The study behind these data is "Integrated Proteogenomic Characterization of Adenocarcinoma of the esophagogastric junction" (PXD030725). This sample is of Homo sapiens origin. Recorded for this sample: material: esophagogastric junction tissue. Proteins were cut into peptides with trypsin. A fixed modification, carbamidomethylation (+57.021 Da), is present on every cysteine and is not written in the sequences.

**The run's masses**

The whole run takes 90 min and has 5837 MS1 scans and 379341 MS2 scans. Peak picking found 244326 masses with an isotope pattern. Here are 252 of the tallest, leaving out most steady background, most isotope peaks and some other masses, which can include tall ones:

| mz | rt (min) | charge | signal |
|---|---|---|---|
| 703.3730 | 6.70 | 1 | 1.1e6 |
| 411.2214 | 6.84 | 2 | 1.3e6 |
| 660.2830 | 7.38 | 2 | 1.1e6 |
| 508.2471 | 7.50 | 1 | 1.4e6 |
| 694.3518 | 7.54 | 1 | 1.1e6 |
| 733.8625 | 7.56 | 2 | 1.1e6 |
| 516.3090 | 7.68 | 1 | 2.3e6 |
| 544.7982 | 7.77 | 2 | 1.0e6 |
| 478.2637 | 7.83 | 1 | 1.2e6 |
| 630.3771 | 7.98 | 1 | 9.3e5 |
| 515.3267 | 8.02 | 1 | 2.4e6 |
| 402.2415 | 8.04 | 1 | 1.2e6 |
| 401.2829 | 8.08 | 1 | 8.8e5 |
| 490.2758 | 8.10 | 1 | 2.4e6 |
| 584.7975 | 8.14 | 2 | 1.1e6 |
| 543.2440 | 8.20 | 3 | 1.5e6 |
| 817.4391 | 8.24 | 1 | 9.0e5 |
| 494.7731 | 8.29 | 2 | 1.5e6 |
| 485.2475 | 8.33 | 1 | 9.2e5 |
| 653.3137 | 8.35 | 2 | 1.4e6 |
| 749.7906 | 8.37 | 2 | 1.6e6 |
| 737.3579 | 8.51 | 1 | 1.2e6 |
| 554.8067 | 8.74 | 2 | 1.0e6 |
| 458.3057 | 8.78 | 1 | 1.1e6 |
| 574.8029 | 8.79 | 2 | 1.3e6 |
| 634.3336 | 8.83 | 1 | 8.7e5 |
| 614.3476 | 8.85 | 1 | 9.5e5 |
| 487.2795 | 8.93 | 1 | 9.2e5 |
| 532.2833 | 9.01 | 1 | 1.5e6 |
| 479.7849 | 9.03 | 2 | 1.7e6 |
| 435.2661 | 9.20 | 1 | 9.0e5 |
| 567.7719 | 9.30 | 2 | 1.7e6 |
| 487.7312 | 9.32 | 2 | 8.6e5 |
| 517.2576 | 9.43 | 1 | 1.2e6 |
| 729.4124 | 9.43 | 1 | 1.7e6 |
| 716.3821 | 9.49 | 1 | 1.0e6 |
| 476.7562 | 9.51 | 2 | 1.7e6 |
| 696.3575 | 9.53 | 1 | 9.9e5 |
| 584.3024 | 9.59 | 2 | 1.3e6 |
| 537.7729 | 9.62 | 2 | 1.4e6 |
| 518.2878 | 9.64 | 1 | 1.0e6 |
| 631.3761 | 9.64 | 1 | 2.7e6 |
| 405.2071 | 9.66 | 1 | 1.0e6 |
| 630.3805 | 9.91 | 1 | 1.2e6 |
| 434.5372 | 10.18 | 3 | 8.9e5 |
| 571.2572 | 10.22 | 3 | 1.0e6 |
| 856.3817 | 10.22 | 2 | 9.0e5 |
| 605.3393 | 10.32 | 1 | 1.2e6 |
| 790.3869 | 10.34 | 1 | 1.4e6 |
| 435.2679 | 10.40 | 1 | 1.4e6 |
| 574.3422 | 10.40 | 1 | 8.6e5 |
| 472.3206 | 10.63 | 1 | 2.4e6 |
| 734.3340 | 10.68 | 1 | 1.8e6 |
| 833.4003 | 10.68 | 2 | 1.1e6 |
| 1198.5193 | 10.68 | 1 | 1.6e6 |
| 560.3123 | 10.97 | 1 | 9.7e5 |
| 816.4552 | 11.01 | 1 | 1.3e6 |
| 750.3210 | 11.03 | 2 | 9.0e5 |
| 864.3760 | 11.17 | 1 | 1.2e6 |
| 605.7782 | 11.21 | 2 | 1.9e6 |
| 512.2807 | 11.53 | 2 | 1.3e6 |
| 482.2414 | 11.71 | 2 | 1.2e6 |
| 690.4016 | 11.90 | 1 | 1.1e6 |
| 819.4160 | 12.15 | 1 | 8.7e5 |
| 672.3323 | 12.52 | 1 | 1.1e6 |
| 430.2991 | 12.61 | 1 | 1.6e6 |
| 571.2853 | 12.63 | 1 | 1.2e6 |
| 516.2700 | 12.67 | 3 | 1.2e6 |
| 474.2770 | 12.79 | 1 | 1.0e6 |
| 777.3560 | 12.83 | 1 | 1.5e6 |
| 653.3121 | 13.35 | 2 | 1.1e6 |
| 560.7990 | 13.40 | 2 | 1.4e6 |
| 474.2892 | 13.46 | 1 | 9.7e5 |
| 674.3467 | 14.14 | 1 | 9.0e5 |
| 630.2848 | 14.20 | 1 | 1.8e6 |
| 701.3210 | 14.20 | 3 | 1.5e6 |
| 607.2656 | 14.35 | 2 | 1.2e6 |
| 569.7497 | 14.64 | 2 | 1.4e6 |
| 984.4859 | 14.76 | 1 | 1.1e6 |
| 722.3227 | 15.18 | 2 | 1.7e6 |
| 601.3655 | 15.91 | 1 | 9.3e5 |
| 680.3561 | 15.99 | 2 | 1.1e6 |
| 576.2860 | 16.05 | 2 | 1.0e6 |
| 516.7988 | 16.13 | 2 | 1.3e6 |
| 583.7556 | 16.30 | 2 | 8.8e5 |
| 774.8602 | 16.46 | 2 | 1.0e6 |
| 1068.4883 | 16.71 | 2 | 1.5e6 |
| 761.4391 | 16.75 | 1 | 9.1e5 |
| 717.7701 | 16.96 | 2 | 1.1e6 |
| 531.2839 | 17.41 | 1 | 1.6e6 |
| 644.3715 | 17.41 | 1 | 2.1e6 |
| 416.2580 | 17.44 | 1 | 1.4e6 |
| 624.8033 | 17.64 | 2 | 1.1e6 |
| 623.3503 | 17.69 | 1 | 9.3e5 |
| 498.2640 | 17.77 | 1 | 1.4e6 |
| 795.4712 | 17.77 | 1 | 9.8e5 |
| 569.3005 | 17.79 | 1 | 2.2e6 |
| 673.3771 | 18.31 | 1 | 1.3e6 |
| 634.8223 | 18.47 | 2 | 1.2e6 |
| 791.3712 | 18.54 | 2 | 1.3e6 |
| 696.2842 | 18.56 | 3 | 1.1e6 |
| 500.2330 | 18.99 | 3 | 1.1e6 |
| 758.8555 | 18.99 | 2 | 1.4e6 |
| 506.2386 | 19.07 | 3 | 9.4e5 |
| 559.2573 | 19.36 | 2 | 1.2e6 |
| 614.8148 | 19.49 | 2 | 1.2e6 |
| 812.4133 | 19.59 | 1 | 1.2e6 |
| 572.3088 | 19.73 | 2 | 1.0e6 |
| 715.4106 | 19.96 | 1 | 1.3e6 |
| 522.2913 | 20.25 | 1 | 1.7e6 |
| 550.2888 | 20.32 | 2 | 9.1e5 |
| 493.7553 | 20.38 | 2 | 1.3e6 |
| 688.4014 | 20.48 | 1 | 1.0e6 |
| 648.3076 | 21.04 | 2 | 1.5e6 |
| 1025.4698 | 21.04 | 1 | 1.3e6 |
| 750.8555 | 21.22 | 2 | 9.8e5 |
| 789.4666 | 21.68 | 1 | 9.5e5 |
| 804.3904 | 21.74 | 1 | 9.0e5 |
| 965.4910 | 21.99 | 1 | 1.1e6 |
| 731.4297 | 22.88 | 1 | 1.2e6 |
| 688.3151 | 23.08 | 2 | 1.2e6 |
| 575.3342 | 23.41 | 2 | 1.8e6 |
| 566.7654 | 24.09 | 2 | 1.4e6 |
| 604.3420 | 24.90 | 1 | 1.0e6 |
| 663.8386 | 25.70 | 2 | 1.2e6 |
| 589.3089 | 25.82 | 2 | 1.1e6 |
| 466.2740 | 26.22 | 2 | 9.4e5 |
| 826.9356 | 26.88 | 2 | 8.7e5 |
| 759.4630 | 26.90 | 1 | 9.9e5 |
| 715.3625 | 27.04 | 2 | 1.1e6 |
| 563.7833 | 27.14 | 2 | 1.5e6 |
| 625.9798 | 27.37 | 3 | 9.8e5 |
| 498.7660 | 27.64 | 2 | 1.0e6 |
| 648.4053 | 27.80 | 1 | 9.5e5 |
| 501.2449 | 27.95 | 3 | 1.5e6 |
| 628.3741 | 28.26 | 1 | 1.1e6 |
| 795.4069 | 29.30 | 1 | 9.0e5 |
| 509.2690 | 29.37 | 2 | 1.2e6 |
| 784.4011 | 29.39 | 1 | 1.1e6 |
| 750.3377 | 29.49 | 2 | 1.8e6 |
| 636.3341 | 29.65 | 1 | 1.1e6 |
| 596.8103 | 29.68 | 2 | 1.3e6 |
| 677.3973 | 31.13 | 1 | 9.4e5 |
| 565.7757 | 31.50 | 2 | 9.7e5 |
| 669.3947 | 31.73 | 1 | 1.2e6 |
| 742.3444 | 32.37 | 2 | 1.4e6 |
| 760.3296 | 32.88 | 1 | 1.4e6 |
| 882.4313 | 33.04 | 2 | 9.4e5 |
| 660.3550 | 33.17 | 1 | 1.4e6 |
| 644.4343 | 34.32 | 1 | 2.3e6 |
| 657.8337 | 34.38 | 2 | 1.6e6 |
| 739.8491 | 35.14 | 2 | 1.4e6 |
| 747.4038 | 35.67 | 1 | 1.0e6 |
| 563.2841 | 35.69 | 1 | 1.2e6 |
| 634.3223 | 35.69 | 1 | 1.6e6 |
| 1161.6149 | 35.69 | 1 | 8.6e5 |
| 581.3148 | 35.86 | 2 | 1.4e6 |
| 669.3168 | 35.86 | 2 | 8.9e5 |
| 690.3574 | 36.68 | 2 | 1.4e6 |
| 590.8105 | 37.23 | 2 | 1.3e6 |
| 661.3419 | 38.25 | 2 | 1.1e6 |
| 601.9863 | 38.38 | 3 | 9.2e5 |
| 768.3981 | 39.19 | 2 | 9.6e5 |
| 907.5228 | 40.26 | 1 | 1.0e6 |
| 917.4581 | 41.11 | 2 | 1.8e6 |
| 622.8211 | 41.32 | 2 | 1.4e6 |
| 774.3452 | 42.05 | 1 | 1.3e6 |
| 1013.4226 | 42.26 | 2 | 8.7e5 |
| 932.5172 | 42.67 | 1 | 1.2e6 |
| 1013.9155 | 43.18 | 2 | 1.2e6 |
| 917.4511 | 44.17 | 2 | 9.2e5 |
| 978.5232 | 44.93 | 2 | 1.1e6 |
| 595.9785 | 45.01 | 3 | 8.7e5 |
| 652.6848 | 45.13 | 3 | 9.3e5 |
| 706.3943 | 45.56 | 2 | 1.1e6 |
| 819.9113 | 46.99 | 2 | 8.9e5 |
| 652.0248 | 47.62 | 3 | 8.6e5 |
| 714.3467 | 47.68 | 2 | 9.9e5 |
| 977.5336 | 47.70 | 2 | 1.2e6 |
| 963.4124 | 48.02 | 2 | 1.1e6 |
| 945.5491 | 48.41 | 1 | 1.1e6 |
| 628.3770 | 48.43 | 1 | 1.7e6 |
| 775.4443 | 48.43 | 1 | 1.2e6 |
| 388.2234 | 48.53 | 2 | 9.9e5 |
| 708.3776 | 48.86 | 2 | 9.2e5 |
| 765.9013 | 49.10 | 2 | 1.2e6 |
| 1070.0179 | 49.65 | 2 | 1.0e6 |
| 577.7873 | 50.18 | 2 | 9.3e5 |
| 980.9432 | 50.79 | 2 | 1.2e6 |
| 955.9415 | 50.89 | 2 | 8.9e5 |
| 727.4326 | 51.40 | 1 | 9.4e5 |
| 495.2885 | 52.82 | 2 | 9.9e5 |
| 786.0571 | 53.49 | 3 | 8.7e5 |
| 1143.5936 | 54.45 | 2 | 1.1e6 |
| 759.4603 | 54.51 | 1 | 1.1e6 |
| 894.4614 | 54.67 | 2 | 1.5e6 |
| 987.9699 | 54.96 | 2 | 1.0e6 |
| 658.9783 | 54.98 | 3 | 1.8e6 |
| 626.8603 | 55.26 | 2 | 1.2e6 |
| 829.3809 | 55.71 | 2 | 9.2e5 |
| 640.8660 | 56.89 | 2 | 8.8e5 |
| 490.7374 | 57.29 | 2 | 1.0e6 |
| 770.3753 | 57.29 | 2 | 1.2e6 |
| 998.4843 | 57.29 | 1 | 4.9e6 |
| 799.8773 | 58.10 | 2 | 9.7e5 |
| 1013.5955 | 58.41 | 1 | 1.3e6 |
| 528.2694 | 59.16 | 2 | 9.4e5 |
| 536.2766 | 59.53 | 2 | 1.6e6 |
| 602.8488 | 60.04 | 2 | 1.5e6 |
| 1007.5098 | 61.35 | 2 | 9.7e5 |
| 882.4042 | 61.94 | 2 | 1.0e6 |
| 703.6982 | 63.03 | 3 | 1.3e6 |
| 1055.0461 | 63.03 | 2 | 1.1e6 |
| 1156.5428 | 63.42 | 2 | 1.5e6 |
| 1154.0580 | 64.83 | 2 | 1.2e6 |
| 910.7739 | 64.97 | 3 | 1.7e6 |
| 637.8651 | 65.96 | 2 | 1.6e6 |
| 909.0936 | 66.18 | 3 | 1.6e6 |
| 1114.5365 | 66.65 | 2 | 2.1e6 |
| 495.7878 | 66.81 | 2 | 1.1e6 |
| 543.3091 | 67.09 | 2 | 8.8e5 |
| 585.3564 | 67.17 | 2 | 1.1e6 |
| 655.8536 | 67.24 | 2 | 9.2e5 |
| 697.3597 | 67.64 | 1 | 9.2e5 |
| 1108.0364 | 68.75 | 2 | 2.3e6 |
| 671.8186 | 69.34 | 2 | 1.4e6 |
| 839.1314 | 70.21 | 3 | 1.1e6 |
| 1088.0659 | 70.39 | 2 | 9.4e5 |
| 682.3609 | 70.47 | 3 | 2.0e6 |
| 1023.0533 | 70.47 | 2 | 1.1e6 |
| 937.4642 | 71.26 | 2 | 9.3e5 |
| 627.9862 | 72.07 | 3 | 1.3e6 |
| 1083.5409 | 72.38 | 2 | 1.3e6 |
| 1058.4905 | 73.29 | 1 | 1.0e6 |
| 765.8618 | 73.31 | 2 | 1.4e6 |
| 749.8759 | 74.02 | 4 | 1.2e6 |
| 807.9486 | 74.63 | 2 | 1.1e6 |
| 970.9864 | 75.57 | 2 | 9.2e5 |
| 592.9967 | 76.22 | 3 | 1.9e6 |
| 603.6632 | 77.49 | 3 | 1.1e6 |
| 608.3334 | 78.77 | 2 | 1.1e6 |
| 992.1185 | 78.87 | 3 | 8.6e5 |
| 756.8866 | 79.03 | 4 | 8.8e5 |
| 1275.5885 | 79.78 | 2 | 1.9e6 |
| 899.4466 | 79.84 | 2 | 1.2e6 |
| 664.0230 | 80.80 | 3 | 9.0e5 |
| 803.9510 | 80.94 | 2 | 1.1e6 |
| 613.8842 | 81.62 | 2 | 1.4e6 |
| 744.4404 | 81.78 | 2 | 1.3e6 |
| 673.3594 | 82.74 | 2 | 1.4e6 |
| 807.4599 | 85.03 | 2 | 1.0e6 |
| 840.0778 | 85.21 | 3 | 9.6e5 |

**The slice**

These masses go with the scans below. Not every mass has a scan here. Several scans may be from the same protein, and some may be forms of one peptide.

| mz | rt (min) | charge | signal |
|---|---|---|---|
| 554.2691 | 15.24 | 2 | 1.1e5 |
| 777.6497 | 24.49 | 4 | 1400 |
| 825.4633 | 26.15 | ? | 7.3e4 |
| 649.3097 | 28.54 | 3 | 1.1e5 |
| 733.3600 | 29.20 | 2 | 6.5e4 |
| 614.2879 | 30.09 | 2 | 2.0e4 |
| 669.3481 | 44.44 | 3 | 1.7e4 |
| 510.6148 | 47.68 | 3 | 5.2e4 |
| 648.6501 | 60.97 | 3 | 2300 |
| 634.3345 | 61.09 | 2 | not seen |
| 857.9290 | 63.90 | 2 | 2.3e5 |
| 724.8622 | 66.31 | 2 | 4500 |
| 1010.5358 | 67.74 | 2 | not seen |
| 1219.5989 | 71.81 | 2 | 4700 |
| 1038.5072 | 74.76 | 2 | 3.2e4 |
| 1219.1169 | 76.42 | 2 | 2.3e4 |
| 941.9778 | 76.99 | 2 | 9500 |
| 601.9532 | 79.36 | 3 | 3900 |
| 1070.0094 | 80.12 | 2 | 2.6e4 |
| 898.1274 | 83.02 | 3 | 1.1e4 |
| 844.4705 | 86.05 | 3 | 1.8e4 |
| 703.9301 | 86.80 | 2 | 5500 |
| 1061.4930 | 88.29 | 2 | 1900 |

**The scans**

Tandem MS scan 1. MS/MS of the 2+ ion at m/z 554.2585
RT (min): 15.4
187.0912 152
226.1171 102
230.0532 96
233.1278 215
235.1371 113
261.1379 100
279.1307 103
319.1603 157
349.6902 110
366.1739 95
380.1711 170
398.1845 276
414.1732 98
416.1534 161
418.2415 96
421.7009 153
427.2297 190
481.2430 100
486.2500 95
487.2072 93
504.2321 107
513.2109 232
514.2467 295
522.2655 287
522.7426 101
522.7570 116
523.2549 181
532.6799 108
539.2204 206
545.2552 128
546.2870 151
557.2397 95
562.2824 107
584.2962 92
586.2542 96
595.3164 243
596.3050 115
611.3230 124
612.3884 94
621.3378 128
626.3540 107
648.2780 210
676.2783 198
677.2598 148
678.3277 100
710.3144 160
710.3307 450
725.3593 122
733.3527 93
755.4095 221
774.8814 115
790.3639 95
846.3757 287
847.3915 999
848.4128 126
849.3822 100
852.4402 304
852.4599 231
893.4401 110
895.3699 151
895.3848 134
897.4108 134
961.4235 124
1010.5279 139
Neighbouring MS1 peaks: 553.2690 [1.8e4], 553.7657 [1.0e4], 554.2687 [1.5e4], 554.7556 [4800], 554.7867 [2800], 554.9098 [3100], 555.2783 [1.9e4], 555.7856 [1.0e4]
Interpreted peaks: 319.1603 y3, 595.3164 y5, 710.3307 y6, 847.3915 y7, 398.1845 b3, 513.2109 b4, 676.2783 b5, 846.3757 b7, 961.4235 b8, 380.1711 b3-H2O, 725.3593 b6-CH4SO, 897.4108 b8-CH4SO, 233.1278 a2, 648.2780 a5, 545.2552 p-H2O 2+, 366.1739 internal LHD, 416.1534 internal HDY
Rank 1: M[+15.9949]LHDYIGDK, probability 99%
Protein: Puromycin-sensitive aminopeptidase (NPEPPS, P55786) (or a close relative)

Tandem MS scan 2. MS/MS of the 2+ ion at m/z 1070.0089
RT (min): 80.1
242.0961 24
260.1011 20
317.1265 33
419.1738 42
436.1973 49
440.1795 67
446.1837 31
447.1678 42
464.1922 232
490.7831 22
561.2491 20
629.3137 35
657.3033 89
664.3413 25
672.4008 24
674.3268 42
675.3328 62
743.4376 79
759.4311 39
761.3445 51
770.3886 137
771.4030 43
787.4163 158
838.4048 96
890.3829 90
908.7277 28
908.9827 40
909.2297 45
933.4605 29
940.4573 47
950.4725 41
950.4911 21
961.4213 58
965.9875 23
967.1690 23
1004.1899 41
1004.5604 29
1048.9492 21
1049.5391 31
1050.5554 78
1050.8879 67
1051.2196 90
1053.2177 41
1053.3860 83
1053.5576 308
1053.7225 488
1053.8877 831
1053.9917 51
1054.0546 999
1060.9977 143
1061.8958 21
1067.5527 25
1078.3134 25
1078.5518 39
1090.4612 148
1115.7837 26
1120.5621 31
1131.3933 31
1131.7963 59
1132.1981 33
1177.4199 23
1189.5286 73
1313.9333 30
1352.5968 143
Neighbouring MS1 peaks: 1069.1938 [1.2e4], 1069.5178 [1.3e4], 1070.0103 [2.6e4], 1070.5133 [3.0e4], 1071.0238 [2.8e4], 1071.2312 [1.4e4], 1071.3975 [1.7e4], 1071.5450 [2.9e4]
Interpreted peaks: 761.3445 y6, 890.3829 y7, 961.4213 y8, 1090.4612 y9, 1189.5286 y10, 1352.5968 y11, 838.4048 y14 2+, 940.4573 y16 2+, 317.1265 b3, 464.1922 b4, 561.2491 b5, 674.3268 b6, 787.4163 b7, 950.4725 b8, 1049.5391 b9, 242.0961 b2-H2O, 446.1837 b4-H2O, 447.1678 b4-NH3, 657.3033 b6-NH3, 770.3886 b7-NH3, 933.4605 b8-NH3, 436.1973 a4, 1060.9977 p-H2O 2+
Rank 1: QMGFPLIYVEAEQVEDDR, probability 99%
Protein: Puromycin-sensitive aminopeptidase (NPEPPS, P55786)

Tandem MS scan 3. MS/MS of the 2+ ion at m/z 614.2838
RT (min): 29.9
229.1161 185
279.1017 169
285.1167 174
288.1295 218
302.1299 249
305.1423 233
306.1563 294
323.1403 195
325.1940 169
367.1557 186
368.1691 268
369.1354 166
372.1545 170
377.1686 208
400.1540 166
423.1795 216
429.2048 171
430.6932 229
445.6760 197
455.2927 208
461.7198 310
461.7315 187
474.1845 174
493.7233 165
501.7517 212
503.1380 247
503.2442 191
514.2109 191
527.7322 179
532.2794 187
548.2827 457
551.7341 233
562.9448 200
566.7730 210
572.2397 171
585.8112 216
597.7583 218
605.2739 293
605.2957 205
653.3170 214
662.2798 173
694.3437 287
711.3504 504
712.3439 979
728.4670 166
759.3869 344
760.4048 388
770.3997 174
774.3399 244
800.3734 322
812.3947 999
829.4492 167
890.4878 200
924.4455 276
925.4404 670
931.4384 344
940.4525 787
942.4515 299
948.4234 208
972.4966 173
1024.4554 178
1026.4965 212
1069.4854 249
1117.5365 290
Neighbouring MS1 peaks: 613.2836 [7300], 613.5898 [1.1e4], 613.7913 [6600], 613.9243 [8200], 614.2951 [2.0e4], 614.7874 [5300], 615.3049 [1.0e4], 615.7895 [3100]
Interpreted peaks: 306.1563 y2, 548.2827 y4, 711.3504 y5, 812.3947 y6, 940.4525 y7, 1069.4854 y8, 461.7315 y7-H2O 2+, 662.2798 b6-H2O, 605.2739 p-H2O 2+
Rank 1: SAEQTYELMR, probability 99%
Protein: Nuclear pore complex protein Nup85 (NUP85, Q9BW27)

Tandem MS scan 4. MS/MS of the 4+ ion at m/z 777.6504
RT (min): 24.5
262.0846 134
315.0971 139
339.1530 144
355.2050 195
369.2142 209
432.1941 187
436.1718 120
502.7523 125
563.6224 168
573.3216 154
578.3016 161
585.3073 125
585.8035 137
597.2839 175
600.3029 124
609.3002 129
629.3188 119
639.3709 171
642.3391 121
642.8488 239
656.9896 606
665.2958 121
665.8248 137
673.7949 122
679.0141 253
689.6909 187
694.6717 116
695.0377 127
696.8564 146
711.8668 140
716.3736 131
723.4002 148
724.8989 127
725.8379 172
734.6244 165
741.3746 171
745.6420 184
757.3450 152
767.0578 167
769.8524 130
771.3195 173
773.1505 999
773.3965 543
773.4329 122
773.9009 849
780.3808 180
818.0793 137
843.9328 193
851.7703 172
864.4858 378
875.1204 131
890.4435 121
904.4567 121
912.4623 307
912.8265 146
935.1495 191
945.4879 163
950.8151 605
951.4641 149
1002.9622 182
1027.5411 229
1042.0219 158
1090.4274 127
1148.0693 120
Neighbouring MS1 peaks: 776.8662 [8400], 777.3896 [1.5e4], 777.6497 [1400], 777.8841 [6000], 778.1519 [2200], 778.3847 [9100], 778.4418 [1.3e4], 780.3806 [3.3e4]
Interpreted peaks: 573.3216 y5, 864.4858 y7, 1027.5411 y8, 642.8488 y11 2+, 818.0793 y22 3+, 950.8151 y26 3+, 665.8248 b12 2+, 843.9328 b16 2+, 912.4623 b17 2+, 904.4567 b8-NH3, 502.7523 b9-H2O 2+, 600.3029 b11-NH3 2+, 773.1505 p-H2O 4+, 773.3965 p-NH3 4+
Rank 1: EKDLAVHQTGHNSGVIHSGIYYKPESLK, probability 90%
Protein: L-2-hydroxyglutarate dehydrogenase, mitochondrial (L2HGDH, Q9H9P8)

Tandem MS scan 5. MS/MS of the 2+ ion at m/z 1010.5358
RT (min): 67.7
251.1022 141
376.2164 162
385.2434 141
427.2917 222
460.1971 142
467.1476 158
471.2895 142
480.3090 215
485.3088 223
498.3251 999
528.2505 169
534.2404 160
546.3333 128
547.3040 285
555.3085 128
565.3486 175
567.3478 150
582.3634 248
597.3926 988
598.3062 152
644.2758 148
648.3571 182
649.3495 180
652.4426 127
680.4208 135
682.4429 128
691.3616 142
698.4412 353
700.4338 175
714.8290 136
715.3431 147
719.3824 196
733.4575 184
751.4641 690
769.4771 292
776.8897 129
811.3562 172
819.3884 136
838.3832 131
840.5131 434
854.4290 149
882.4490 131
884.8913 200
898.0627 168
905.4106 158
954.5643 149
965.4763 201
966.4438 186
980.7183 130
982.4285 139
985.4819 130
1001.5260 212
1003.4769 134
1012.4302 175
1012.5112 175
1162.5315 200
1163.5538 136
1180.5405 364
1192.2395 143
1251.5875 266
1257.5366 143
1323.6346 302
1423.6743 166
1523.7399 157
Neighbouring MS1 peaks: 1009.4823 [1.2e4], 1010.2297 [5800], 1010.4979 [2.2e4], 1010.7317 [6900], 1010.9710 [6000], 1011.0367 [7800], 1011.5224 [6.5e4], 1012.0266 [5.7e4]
Interpreted peaks: 547.3040 y5, 648.3571 y6, 719.3824 y7, 965.4763 y9, 1180.5405 y11, 1251.5875 y12, 1423.6743 y14, 427.2917 b4, 498.3251 b5, 597.3926 b6, 698.4412 b7, 769.4771 b8, 840.5131 b9, 954.5643 b10, 1162.5315 y11-H2O, 480.3090 b5-H2O, 680.4208 b7-H2O, 751.4641 b8-H2O, 1001.5260 p-H2O 2+, 385.2434 internal LAVT
Rank 1: SIILAVTAANTDMATSEALK, probability 99%
Protein: Dynamin-1-like protein (DNM1L, O00429)

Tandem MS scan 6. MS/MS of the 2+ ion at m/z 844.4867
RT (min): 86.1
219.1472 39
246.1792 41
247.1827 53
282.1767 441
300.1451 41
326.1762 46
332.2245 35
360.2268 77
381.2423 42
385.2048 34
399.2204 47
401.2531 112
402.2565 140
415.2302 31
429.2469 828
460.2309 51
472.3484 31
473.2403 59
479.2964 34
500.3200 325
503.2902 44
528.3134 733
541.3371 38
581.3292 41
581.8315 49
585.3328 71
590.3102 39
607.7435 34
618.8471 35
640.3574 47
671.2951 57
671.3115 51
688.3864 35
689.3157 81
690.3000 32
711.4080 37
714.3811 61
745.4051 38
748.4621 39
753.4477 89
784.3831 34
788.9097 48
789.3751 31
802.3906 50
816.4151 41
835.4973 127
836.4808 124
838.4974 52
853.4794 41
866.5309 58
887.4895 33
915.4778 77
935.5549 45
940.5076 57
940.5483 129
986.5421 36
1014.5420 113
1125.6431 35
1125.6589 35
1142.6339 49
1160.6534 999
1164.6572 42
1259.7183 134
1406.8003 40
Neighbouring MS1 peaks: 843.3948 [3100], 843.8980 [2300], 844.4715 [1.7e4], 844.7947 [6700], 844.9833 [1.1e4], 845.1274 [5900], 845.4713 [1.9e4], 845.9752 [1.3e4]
Interpreted peaks: 246.1792 y2, 472.3484 y4, 748.4621 y6, 835.4973 y7, 1160.6534 y10, 1259.7183 y11, 1406.8003 y12, 282.1767 b3, 429.2469 b4, 528.3134 b5, 853.4794 b8, 940.5076 b9, 1142.6339 y10-H2O, 401.2531 a4, 500.3200 a5, 360.2268 internal LFV, 473.2403 internal FVPE, 689.3157 internal PEVSFE
Rank 1: PALFVPEVSFELLVK, probability 99%
Protein: Dynamin-1-like protein (DNM1L, O00429)

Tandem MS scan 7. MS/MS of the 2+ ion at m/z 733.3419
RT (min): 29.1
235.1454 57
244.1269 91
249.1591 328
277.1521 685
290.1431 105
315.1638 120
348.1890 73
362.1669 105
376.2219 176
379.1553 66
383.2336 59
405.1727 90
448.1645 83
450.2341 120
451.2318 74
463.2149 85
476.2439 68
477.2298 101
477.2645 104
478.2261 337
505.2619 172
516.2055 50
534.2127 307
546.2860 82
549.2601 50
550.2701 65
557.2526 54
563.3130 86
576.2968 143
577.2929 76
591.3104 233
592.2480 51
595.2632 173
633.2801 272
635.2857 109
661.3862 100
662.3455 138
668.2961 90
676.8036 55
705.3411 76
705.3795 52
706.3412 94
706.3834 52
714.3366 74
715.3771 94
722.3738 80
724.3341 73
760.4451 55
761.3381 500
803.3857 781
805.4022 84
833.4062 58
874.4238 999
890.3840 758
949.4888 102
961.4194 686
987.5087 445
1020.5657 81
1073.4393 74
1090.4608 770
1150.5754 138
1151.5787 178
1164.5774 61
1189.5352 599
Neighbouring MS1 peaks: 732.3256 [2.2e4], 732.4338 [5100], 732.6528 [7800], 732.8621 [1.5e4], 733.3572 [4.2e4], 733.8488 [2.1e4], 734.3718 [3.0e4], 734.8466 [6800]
Relative to scan 2, the neutral mass is about 673.33 Da lighter. Shared peaks include scan 2's y6, y7, y8, y9 and y10.
Interpreted peaks: 290.1431 y2, 405.1727 y3, 534.2127 y4, 633.2801 y5, 761.3381 y6, 890.3840 y7, 961.4194 y8, 1090.4608 y9, 1189.5352 y10, 595.2632 y10 2+, 676.8036 y11 2+, 277.1521 b2, 376.2219 b3, 505.2619 b4, 576.2968 b5, 705.3411 b6, 833.4062 b7, 516.2055 y4-H2O, 1073.4393 y9-NH3, 668.2961 y11-NH3 2+, 249.1591 a2, 477.2645 a4, 805.4022 a7, 724.3341 p-H2O 2+, 463.2149 internal YVEA
Rank 1: IYVEAEQVEDDR, probability 99%
Protein: Puromycin-sensitive aminopeptidase (NPEPPS, P55786)

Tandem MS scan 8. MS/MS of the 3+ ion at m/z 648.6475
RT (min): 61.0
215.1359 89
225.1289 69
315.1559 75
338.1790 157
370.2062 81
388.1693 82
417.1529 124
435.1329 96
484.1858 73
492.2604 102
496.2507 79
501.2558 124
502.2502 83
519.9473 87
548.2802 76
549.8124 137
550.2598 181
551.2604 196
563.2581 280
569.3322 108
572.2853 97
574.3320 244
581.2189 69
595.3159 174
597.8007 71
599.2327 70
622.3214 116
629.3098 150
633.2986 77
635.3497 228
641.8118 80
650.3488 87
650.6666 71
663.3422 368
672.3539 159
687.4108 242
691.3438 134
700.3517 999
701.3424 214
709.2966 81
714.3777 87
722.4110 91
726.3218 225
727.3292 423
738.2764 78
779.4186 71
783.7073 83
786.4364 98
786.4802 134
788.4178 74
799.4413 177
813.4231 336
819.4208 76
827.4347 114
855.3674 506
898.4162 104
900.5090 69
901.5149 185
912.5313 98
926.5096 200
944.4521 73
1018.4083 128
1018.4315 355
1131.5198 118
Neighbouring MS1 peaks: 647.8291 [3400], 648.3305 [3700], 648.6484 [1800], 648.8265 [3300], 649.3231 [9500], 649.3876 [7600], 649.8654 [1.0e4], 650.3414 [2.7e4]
Interpreted peaks: 563.2581 y4, 726.3218 y5, 855.3674 y6, 1018.4315 y7, 1131.5198 y8, 501.2558 b4, 629.3098 b6, 700.3517 b7, 813.4231 b8, 926.5096 b9, 709.2966 y5-NH3, 672.3539 a7, 417.1529 internal CQQ
Rank 1: LCVQGAALLYEYCQQK, probability 99%
Protein: L-2-hydroxyglutarate dehydrogenase, mitochondrial (L2HGDH, Q9H9P8)
Likely interfering peptide: EAPVDVLTQIGR, charge 2, m/z 649.36; its peaks: 574.3320 y5, 687.4108 y6, 786.4802 y7, 901.5149 y8

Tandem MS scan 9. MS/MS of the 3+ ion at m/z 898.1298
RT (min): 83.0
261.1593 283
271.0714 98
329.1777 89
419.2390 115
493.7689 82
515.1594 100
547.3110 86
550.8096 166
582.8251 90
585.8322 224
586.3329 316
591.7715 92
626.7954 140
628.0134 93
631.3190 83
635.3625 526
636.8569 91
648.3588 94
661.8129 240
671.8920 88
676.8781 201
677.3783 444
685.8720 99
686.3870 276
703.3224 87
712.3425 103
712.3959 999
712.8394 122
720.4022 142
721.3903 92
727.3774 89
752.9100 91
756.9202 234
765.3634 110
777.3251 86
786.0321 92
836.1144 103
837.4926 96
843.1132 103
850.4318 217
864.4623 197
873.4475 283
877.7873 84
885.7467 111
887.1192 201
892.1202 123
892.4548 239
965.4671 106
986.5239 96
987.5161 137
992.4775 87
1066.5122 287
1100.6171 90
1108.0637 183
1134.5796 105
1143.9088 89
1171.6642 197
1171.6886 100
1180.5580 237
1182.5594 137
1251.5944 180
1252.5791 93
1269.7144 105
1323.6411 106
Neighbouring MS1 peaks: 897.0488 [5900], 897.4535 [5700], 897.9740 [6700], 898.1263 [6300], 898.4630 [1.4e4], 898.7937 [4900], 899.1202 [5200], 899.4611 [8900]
Compared with scan 5, the neutral mass is about 672.31 Da heavier. Shared peaks include that scan's y5, y6, y9, y11 and y12. Moved by the same mass: scan 5's b6 to 1269.7144 (b12 here).
Interpreted peaks: 547.3110 y5, 648.3588 y6, 850.4318 y8, 965.4671 y9, 1066.5122 y10, 1180.5580 y11, 1251.5944 y12, 661.8129 y13 2+, 712.3425 y14 2+, 261.1593 b2, 873.4475 b8, 986.5239 b9, 1269.7144 b12, 892.1202 p-H2O 3+, 892.4548 p-NH3 3+, 712.8394 y14 2+ isotope
Rank 1: FISNPNSIILAVTAANTDMATSEALK, probability 90%
Protein: Dynamin-1-like protein (DNM1L, O00429)

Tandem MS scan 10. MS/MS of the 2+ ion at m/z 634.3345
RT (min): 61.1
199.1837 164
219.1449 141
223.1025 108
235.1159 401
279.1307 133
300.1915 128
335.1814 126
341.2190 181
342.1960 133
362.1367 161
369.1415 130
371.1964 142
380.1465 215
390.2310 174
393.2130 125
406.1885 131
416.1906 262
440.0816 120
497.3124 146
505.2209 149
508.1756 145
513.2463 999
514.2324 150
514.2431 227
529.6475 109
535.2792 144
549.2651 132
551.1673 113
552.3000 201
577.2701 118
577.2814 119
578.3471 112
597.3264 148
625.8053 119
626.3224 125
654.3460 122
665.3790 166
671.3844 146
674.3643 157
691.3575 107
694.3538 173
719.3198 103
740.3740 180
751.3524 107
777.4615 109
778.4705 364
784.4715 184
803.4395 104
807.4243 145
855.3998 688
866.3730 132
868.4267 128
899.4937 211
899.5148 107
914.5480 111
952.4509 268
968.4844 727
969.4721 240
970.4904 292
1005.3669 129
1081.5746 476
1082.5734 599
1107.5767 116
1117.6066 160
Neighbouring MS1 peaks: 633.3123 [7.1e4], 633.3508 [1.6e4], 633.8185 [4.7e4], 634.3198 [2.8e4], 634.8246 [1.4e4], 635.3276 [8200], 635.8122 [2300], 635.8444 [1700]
Interpreted peaks: 279.1307 y2, 416.1906 y3, 513.2463 y4, 626.3224 y5, 740.3740 y6, 855.3998 y7, 968.4844 y8, 1081.5746 y9, 300.1915 b3, 1082.5734 y9 isotope
Rank 1: SVILDNLPHPY, probability 99%
Protein: Sortilin-related receptor (SORL1, Q92673)

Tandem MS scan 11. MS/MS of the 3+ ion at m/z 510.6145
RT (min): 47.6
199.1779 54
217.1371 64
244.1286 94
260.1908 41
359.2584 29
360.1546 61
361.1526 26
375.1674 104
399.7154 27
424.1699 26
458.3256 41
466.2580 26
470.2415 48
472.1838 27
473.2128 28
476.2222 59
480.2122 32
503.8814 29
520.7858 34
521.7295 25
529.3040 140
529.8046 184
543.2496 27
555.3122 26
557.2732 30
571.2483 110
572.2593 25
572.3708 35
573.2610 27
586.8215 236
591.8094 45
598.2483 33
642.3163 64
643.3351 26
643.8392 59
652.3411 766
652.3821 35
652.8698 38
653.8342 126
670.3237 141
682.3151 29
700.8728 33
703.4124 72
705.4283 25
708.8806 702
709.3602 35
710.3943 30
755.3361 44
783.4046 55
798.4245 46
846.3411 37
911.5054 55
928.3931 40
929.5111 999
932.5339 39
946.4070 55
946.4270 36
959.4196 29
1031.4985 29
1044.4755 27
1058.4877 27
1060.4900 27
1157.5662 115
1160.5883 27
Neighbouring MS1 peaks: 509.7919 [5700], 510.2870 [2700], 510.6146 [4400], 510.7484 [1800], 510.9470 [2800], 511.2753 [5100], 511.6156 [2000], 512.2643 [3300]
Interpreted peaks: 260.1908 y2, 359.2584 y3, 458.3256 y4, 572.3708 y5, 703.4124 y6, 929.5111 y8, 529.3040 y9 2+, 586.8215 y10 2+, 652.3411 y11 2+, 708.8806 y12 2+, 911.5054 y8-H2O, 520.7858 y9-NH3 2+, 643.3351 y11-H2O 2+, 643.8392 y11-NH3 2+, 199.1779 a2, 244.1286 internal DK, 360.1546 internal LMD, 375.1674 internal MDK, 472.1838 internal PEMN, 571.2483 internal PEMNV, 529.8046 y9 2+ isotope
Rank 1: ILMDKPEMNVVLK, probability 99%
Protein: Puromycin-sensitive aminopeptidase (NPEPPS, P55786)

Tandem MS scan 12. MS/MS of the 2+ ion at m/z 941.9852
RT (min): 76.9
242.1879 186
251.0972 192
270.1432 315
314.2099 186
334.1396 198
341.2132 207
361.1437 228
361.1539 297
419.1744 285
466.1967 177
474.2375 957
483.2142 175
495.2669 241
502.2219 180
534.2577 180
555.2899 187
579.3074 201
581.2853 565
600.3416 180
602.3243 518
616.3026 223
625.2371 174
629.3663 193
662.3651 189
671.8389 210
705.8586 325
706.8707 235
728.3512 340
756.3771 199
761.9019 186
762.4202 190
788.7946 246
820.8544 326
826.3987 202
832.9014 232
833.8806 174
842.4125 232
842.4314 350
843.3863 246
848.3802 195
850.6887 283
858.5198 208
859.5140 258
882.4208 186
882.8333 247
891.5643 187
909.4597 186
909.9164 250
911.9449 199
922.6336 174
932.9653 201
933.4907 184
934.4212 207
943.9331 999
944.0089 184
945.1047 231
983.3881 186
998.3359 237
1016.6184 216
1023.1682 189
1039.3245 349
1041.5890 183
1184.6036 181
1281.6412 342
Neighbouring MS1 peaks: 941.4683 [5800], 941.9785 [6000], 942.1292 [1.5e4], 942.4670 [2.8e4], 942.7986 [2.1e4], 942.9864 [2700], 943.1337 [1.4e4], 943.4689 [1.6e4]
Interpreted peaks: 581.2853 y5, 728.3512 y6, 843.3863 y7, 1184.6036 y10, 1281.6412 y11, 761.9019 y13 2+, 361.1539 b3, 474.2375 b4, 602.3243 b5, 932.9653 p-H2O 2+, 334.1396 internal FEG
Rank 1: SLCLKPDLLDFTFEGK, probability 40%
Protein: Puromycin-sensitive aminopeptidase (NPEPPS, P55786) (or a close relative), if the peptide is right

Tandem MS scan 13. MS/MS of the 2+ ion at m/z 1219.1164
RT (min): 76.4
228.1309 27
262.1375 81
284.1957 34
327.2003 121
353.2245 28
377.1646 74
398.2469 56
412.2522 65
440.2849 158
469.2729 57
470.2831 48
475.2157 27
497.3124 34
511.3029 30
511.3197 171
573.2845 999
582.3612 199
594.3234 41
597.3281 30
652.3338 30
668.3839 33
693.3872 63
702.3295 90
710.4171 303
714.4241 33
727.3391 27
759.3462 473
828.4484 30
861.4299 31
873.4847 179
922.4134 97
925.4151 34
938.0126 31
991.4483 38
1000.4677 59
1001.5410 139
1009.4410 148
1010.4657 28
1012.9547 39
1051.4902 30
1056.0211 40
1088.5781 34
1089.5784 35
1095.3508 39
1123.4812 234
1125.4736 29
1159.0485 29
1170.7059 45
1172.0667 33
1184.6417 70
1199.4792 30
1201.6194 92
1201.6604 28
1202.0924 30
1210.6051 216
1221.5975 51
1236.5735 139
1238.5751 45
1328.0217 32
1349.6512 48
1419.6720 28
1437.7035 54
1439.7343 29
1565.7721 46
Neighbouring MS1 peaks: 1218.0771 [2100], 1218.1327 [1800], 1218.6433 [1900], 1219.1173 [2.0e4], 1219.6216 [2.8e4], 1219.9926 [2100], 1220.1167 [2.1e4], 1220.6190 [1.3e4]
Interpreted peaks: 262.1375 y2, 377.1646 y3, 573.2845 y5, 702.3295 y6, 759.3462 y7, 922.4134 y8, 1009.4410 y9, 1123.4812 y10, 1236.5735 y11, 1349.6512 y12, 1056.0211 y19 2+, 228.1309 b2, 327.2003 b3, 440.2849 b4, 511.3197 b5, 582.3612 b6, 710.4171 b7, 873.4847 b8, 1001.5410 b9, 1088.5781 b10, 1201.6604 b11, 991.4483 y9-H2O, 1419.6720 y13-NH3, 693.3872 b7-NH3, 1184.6417 b11-NH3, 1210.6051 p-NH3 2+, 284.1957 internal VLA, 1089.5784 b10 isotope
Rank 1: INVLAAQYQSLLNSYGEPVDDK, probability 99%
Protein: Dynamin-1-like protein (DNM1L, O00429)

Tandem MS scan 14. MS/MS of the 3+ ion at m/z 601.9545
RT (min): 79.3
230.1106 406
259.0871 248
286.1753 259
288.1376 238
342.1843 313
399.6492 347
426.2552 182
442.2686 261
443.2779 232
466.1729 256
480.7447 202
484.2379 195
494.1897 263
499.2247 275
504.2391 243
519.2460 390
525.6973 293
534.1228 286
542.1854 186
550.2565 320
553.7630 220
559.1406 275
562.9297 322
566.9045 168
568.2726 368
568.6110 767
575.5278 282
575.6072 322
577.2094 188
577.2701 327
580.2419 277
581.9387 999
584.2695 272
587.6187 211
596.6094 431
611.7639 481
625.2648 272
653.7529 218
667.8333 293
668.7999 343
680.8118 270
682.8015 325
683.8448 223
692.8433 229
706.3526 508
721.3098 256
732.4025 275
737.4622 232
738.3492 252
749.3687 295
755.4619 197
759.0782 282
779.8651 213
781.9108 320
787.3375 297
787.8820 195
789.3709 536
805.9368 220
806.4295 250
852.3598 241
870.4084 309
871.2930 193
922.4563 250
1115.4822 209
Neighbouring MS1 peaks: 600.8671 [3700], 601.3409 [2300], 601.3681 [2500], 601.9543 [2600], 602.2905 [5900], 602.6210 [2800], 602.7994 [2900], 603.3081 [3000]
Interpreted peaks: no ion series assigned
Rank 1: unassigned

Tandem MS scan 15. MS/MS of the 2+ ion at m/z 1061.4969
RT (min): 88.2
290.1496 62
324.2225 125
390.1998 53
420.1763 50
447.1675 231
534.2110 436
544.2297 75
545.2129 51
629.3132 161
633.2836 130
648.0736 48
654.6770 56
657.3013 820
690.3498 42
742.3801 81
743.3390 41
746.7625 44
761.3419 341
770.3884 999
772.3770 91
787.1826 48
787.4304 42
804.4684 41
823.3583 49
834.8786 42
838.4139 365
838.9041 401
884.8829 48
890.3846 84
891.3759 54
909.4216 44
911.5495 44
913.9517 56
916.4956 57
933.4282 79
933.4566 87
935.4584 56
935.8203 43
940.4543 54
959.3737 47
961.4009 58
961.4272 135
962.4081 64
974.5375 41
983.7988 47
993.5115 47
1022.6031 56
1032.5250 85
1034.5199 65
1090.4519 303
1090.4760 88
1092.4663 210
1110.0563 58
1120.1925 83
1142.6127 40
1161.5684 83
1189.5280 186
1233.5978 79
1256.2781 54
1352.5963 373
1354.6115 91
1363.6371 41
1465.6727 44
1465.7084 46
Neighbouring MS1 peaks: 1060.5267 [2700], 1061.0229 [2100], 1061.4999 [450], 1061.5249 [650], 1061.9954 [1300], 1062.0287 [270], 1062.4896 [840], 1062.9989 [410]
Relative to scan 2, this peptide measures about 17.02 Da lighter. Recurring here: that scan's y6, y7, y8, y9, y10, y11, y14 2+ and y16 2+. Moved by the same mass: that scan's b4 to 447.1675, b5 to 544.2297, b6 to 657.3013, b7 to 770.3884, b8 to 933.4566.
Interpreted peaks: 290.1496 y2, 534.2110 y4, 633.2836 y5, 761.3419 y6, 890.3846 y7, 961.4272 y8, 1090.4760 y9, 1189.5280 y10, 1352.5963 y11, 1465.6727 y12, 838.4139 y14 2+, 940.4543 y16 2+, 447.1675 b4, 544.2297 b5, 657.3013 b6, 770.3884 b7, 933.4566 b8, 1032.5250 b9, 1161.5684 b10, 743.3390 y6-H2O, 629.3132 a6
Rank 1: [-17.0265]-QMGFPLIYVEAEQVEDDR, probability 99%
Protein: Puromycin-sensitive aminopeptidase (NPEPPS, P55786)

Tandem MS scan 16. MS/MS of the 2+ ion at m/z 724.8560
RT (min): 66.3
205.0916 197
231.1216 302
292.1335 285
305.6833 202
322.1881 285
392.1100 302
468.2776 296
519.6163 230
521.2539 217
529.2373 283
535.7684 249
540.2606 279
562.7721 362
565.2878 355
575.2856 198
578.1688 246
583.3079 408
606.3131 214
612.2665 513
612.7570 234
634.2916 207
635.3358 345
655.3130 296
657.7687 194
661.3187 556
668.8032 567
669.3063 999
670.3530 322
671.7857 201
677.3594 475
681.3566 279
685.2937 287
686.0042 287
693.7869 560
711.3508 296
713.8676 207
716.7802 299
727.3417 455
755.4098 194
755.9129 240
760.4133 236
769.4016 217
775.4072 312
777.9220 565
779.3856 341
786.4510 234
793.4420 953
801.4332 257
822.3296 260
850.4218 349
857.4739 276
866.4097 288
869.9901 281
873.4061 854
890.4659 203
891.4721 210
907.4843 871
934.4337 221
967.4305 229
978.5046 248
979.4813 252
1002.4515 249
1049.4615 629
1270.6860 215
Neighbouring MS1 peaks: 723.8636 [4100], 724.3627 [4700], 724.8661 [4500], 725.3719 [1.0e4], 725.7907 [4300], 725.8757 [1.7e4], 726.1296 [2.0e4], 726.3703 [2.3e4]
Interpreted peaks: 292.1335 y2, 866.4097 y7, 583.3079 b6, 793.4420 b8, 907.4843 b9, 1270.6860 b12, 565.2878 b6-H2O, 890.4659 b9-NH3, 891.4721 b9-NH3 isotope
Rank 1: LPADVSPINYSLC, probability 70%
Protein: Puromycin-sensitive aminopeptidase (NPEPPS, P55786), if the peptide is right

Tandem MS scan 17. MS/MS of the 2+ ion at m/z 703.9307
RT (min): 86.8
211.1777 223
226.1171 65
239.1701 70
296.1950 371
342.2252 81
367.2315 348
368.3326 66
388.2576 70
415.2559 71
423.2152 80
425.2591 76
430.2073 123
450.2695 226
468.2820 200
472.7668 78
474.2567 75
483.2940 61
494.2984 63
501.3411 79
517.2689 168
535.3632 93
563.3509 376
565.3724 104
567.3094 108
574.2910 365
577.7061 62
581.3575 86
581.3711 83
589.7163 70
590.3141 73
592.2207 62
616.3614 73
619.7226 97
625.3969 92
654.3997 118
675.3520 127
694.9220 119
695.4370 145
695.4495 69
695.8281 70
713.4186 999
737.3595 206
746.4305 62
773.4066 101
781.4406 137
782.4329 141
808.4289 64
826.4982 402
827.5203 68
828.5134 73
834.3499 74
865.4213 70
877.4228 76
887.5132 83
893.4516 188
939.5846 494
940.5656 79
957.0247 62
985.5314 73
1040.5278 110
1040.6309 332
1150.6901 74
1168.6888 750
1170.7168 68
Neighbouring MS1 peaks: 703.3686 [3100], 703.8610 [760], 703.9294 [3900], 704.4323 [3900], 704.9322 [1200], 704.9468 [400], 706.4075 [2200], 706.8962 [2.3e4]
Interpreted peaks: 388.2576 y3, 501.3411 y4, 616.3614 y5, 713.4186 y6, 826.4982 y7, 939.5846 y8, 1040.6309 y9, 1168.6888 y11, 296.1950 b3, 367.2315 b4, 468.2820 b5, 581.3711 b6, 1150.6901 y11-H2O, 450.2695 b5-H2O, 563.3509 b6-H2O, 211.1777 a2, 694.9220 p-H2O 2+, 567.3094 internal PDLIQ
Rank 1: [+26.0157]-VLGATLLPDLIQK, probability 85%
Protein: Puromycin-sensitive aminopeptidase (NPEPPS, P55786)

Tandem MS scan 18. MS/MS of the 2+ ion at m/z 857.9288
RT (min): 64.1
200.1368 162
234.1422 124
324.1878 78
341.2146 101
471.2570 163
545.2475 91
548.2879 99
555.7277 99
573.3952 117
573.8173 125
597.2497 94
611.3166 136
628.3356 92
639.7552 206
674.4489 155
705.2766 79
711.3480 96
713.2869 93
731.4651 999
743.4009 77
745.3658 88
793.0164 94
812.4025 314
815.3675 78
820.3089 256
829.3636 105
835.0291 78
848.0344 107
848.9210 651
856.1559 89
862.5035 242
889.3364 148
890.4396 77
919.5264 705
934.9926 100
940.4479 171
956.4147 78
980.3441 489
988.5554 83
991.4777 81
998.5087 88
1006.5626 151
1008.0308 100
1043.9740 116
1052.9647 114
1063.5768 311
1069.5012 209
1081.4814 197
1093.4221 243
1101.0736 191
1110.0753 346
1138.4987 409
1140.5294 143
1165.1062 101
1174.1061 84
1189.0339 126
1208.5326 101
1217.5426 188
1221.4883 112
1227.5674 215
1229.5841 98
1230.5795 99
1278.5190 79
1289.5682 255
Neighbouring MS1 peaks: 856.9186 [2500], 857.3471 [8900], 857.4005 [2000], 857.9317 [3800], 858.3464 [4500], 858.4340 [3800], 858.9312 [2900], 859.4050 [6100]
Against scan 3, this peptide measures about 487.29 Da heavier. Shared peaks include scan 3's y4, y5, y6, y7 and y8.
Interpreted peaks: 548.2879 y4, 711.3480 y5, 812.4025 y6, 940.4479 y7, 1069.5012 y8, 1140.5294 y9, 1227.5674 y10, 341.2146 b3, 324.1878 b3-NH3, 471.2570 b4-NH3, 628.3356 b6-H2O, 200.1368 a2, 848.9210 p-H2O 2+
Rank 1: QVIFSAEQTYELMR, probability 99%
Protein: Nuclear pore complex protein Nup85 (NUP85, Q9BW27)

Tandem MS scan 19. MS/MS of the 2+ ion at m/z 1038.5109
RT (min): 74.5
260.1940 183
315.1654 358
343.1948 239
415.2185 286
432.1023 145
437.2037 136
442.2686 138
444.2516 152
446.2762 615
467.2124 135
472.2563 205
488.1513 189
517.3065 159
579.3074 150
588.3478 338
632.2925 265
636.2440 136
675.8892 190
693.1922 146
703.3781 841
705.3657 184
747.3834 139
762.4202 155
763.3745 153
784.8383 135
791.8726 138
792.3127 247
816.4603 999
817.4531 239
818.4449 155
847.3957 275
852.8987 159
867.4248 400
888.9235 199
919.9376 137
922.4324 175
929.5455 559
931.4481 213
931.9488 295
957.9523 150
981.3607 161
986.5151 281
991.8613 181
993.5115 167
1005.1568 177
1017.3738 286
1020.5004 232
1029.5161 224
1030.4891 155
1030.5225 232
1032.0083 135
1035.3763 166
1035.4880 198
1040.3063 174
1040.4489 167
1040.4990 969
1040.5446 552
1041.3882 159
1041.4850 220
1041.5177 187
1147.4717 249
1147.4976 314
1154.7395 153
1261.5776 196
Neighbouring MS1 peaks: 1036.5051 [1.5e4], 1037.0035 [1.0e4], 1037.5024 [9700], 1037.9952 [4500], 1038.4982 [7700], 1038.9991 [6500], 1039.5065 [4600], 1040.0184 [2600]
Interpreted peaks: 260.1940 y2, 446.2762 y3, 517.3065 y4, 588.3478 y5, 703.3781 y6, 816.4603 y7, 929.5455 y8, 867.4248 y14 2+, 931.4481 y15 2+, 343.1948 b3, 1147.4976 b9, 922.4324 y15-H2O 2+, 1017.3738 b8-NH3, 1029.5161 p-H2O 2+, 931.9488 y15 2+ isotope
Rank 1: TIQQCCENILLN[+0.9840]AAWLK, probability 99%
Protein: Puromycin-sensitive aminopeptidase (NPEPPS, P55786)

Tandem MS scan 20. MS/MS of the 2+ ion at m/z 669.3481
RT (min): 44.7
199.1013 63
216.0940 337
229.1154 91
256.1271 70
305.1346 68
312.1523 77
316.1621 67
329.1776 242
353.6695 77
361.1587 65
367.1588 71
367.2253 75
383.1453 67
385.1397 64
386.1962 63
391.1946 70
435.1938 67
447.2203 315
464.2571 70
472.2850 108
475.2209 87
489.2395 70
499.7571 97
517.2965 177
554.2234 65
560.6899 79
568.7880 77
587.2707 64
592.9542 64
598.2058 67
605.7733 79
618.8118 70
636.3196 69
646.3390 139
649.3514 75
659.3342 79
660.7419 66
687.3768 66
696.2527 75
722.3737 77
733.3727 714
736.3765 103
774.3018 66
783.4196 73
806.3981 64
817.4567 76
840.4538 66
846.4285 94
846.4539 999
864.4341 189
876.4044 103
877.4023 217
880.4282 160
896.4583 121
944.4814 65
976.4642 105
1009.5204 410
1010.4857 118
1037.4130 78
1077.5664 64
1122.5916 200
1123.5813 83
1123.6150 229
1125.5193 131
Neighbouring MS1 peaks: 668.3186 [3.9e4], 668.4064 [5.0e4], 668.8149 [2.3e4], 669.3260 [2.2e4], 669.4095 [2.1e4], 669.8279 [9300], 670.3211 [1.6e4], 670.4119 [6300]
Interpreted peaks: 517.2965 y5, 646.3390 y6, 733.3727 y7, 846.4539 y8, 1009.5204 y9, 1122.5916 y10, 216.0940 b2, 329.1776 b3, 312.1523 b3-NH3, 475.2209 b4-NH3, 391.1946 internal NLY
Rank 1: TNLYISEAEGLK, probability 99%
Protein: Sortilin-related receptor (SORL1, Q92673)

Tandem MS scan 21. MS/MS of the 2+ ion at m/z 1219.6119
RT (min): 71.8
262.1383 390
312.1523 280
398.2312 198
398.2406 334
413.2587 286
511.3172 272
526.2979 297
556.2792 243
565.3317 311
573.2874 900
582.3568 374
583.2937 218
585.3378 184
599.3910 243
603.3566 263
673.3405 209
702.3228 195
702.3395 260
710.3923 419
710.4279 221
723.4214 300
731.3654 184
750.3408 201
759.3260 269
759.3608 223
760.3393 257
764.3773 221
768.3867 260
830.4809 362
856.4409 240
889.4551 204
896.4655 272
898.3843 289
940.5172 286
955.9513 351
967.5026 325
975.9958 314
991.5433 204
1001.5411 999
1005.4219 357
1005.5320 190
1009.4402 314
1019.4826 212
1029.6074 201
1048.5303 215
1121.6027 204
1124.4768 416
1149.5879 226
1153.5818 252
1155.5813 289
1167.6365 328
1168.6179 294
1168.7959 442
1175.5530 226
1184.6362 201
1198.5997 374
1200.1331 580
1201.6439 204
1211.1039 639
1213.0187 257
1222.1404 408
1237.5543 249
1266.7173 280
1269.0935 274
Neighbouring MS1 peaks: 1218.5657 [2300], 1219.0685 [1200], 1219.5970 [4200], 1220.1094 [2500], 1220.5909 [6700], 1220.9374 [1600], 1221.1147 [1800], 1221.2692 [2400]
Relative to scan 13, the neutral mass is about 0.99 Da heavier. The peaks in common include that scan's b7, b9, b11, y2, y5, y6, y7 and y9. Moved by the same mass: scan 13's y10 to 1124.4768, y11 to 1237.5543.
Interpreted peaks: 262.1383 y2, 573.2874 y5, 702.3228 y6, 759.3608 y7, 1009.4402 y9, 1124.4768 y10, 1237.5543 y11, 511.3172 b5, 582.3568 b6, 710.4279 b7, 1001.5411 b9, 1201.6439 b11, 955.9513 y17-NH3 2+, 565.3317 b6-NH3, 856.4409 b8-NH3, 1184.6362 b11-NH3, 1211.1039 p-NH3 2+, 312.1523 internal PVD, 398.2406 internal NVLA
Rank 1: INVLAAQYQSLLN[+0.9840]SYGEPVDDK, probability 98%
Protein: Dynamin-1-like protein (DNM1L, O00429)

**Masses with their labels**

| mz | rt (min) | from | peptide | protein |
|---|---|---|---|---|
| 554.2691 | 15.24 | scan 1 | M[+15.9949]LHDYIGDK | NPEPPS (or a close relative) |
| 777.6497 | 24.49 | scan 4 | EKDLAVHQTGHNSGVIHSGIYYKPESLK | L2HGDH |
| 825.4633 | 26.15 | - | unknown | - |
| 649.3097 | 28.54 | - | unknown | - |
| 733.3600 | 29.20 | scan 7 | IYVEAEQVEDDR | NPEPPS |
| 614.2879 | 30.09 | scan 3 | SAEQTYELMR | NUP85 |
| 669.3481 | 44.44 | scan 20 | TNLYISEAEGLK | SORL1 |
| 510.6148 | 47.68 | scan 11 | ILMDKPEMNVVLK | NPEPPS |
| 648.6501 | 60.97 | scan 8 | LCVQGAALLYEYCQQK | L2HGDH |
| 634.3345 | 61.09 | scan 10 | SVILDNLPHPY | SORL1 |
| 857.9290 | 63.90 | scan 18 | QVIFSAEQTYELMR | NUP85 |
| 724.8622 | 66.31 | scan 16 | LPADVSPINYSLC (uncertain) | NPEPPS, if the peptide is right |
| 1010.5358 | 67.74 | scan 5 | SIILAVTAANTDMATSEALK | DNM1L |
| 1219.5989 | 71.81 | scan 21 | INVLAAQYQSLLN[+0.9840]SYGEPVDDK | DNM1L |
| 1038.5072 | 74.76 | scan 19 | TIQQCCENILLN[+0.9840]AAWLK | NPEPPS |
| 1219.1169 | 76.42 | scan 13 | INVLAAQYQSLLNSYGEPVDDK | DNM1L |
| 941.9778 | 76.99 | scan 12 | SLCLKPDLLDFTFEGK (only a guess) | NPEPPS (or a close relative), if the peptide is right |
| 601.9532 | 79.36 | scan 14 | unknown | - |
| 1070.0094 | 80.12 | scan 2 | QMGFPLIYVEAEQVEDDR | NPEPPS |
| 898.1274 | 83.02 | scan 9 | FISNPNSIILAVTAANTDMATSEALK | DNM1L |
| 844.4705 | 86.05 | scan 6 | PALFVPEVSFELLVK | DNM1L |
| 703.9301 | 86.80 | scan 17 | [+26.0157]-VLGATLLPDLIQK | NPEPPS |
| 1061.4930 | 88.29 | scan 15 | [-17.0265]-QMGFPLIYVEAEQVEDDR | NPEPPS |

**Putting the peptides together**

- Scans 1, 2, 7, 11, 15, 17 and 19: 6 peptides of Puromycin-sensitive aminopeptidase (NPEPPS, P55786). These scans cover residues 447-455, 500-517, 559-571, 782-794 and 883-899 of its 919 residues. 1 of the peptides could also come from a close relative. Scans 12 and 16 may belong here too.
- Scans 3 and 18: 2 peptides of Nuclear pore complex protein Nup85 (NUP85, Q9BW27). These scans cover residues 589-602 of its 656 residues.
- Scans 4 and 8: 2 peptides of L-2-hydroxyglutarate dehydrogenase, mitochondrial (L2HGDH, Q9H9P8). These scans cover residues 82-109 and 112-127 of its 463 residues.
- Scans 5, 6, 9, 13 and 21: 4 peptides of Dynamin-1-like protein (DNM1L, O00429). These scans cover residues 173-198, 308-329 and 404-418 of its 736 residues.
- Scans 10 and 20: 2 peptides of Sortilin-related receptor (SORL1, Q92673). These scans cover residues 370-381 and 954-964 of its 2214 residues.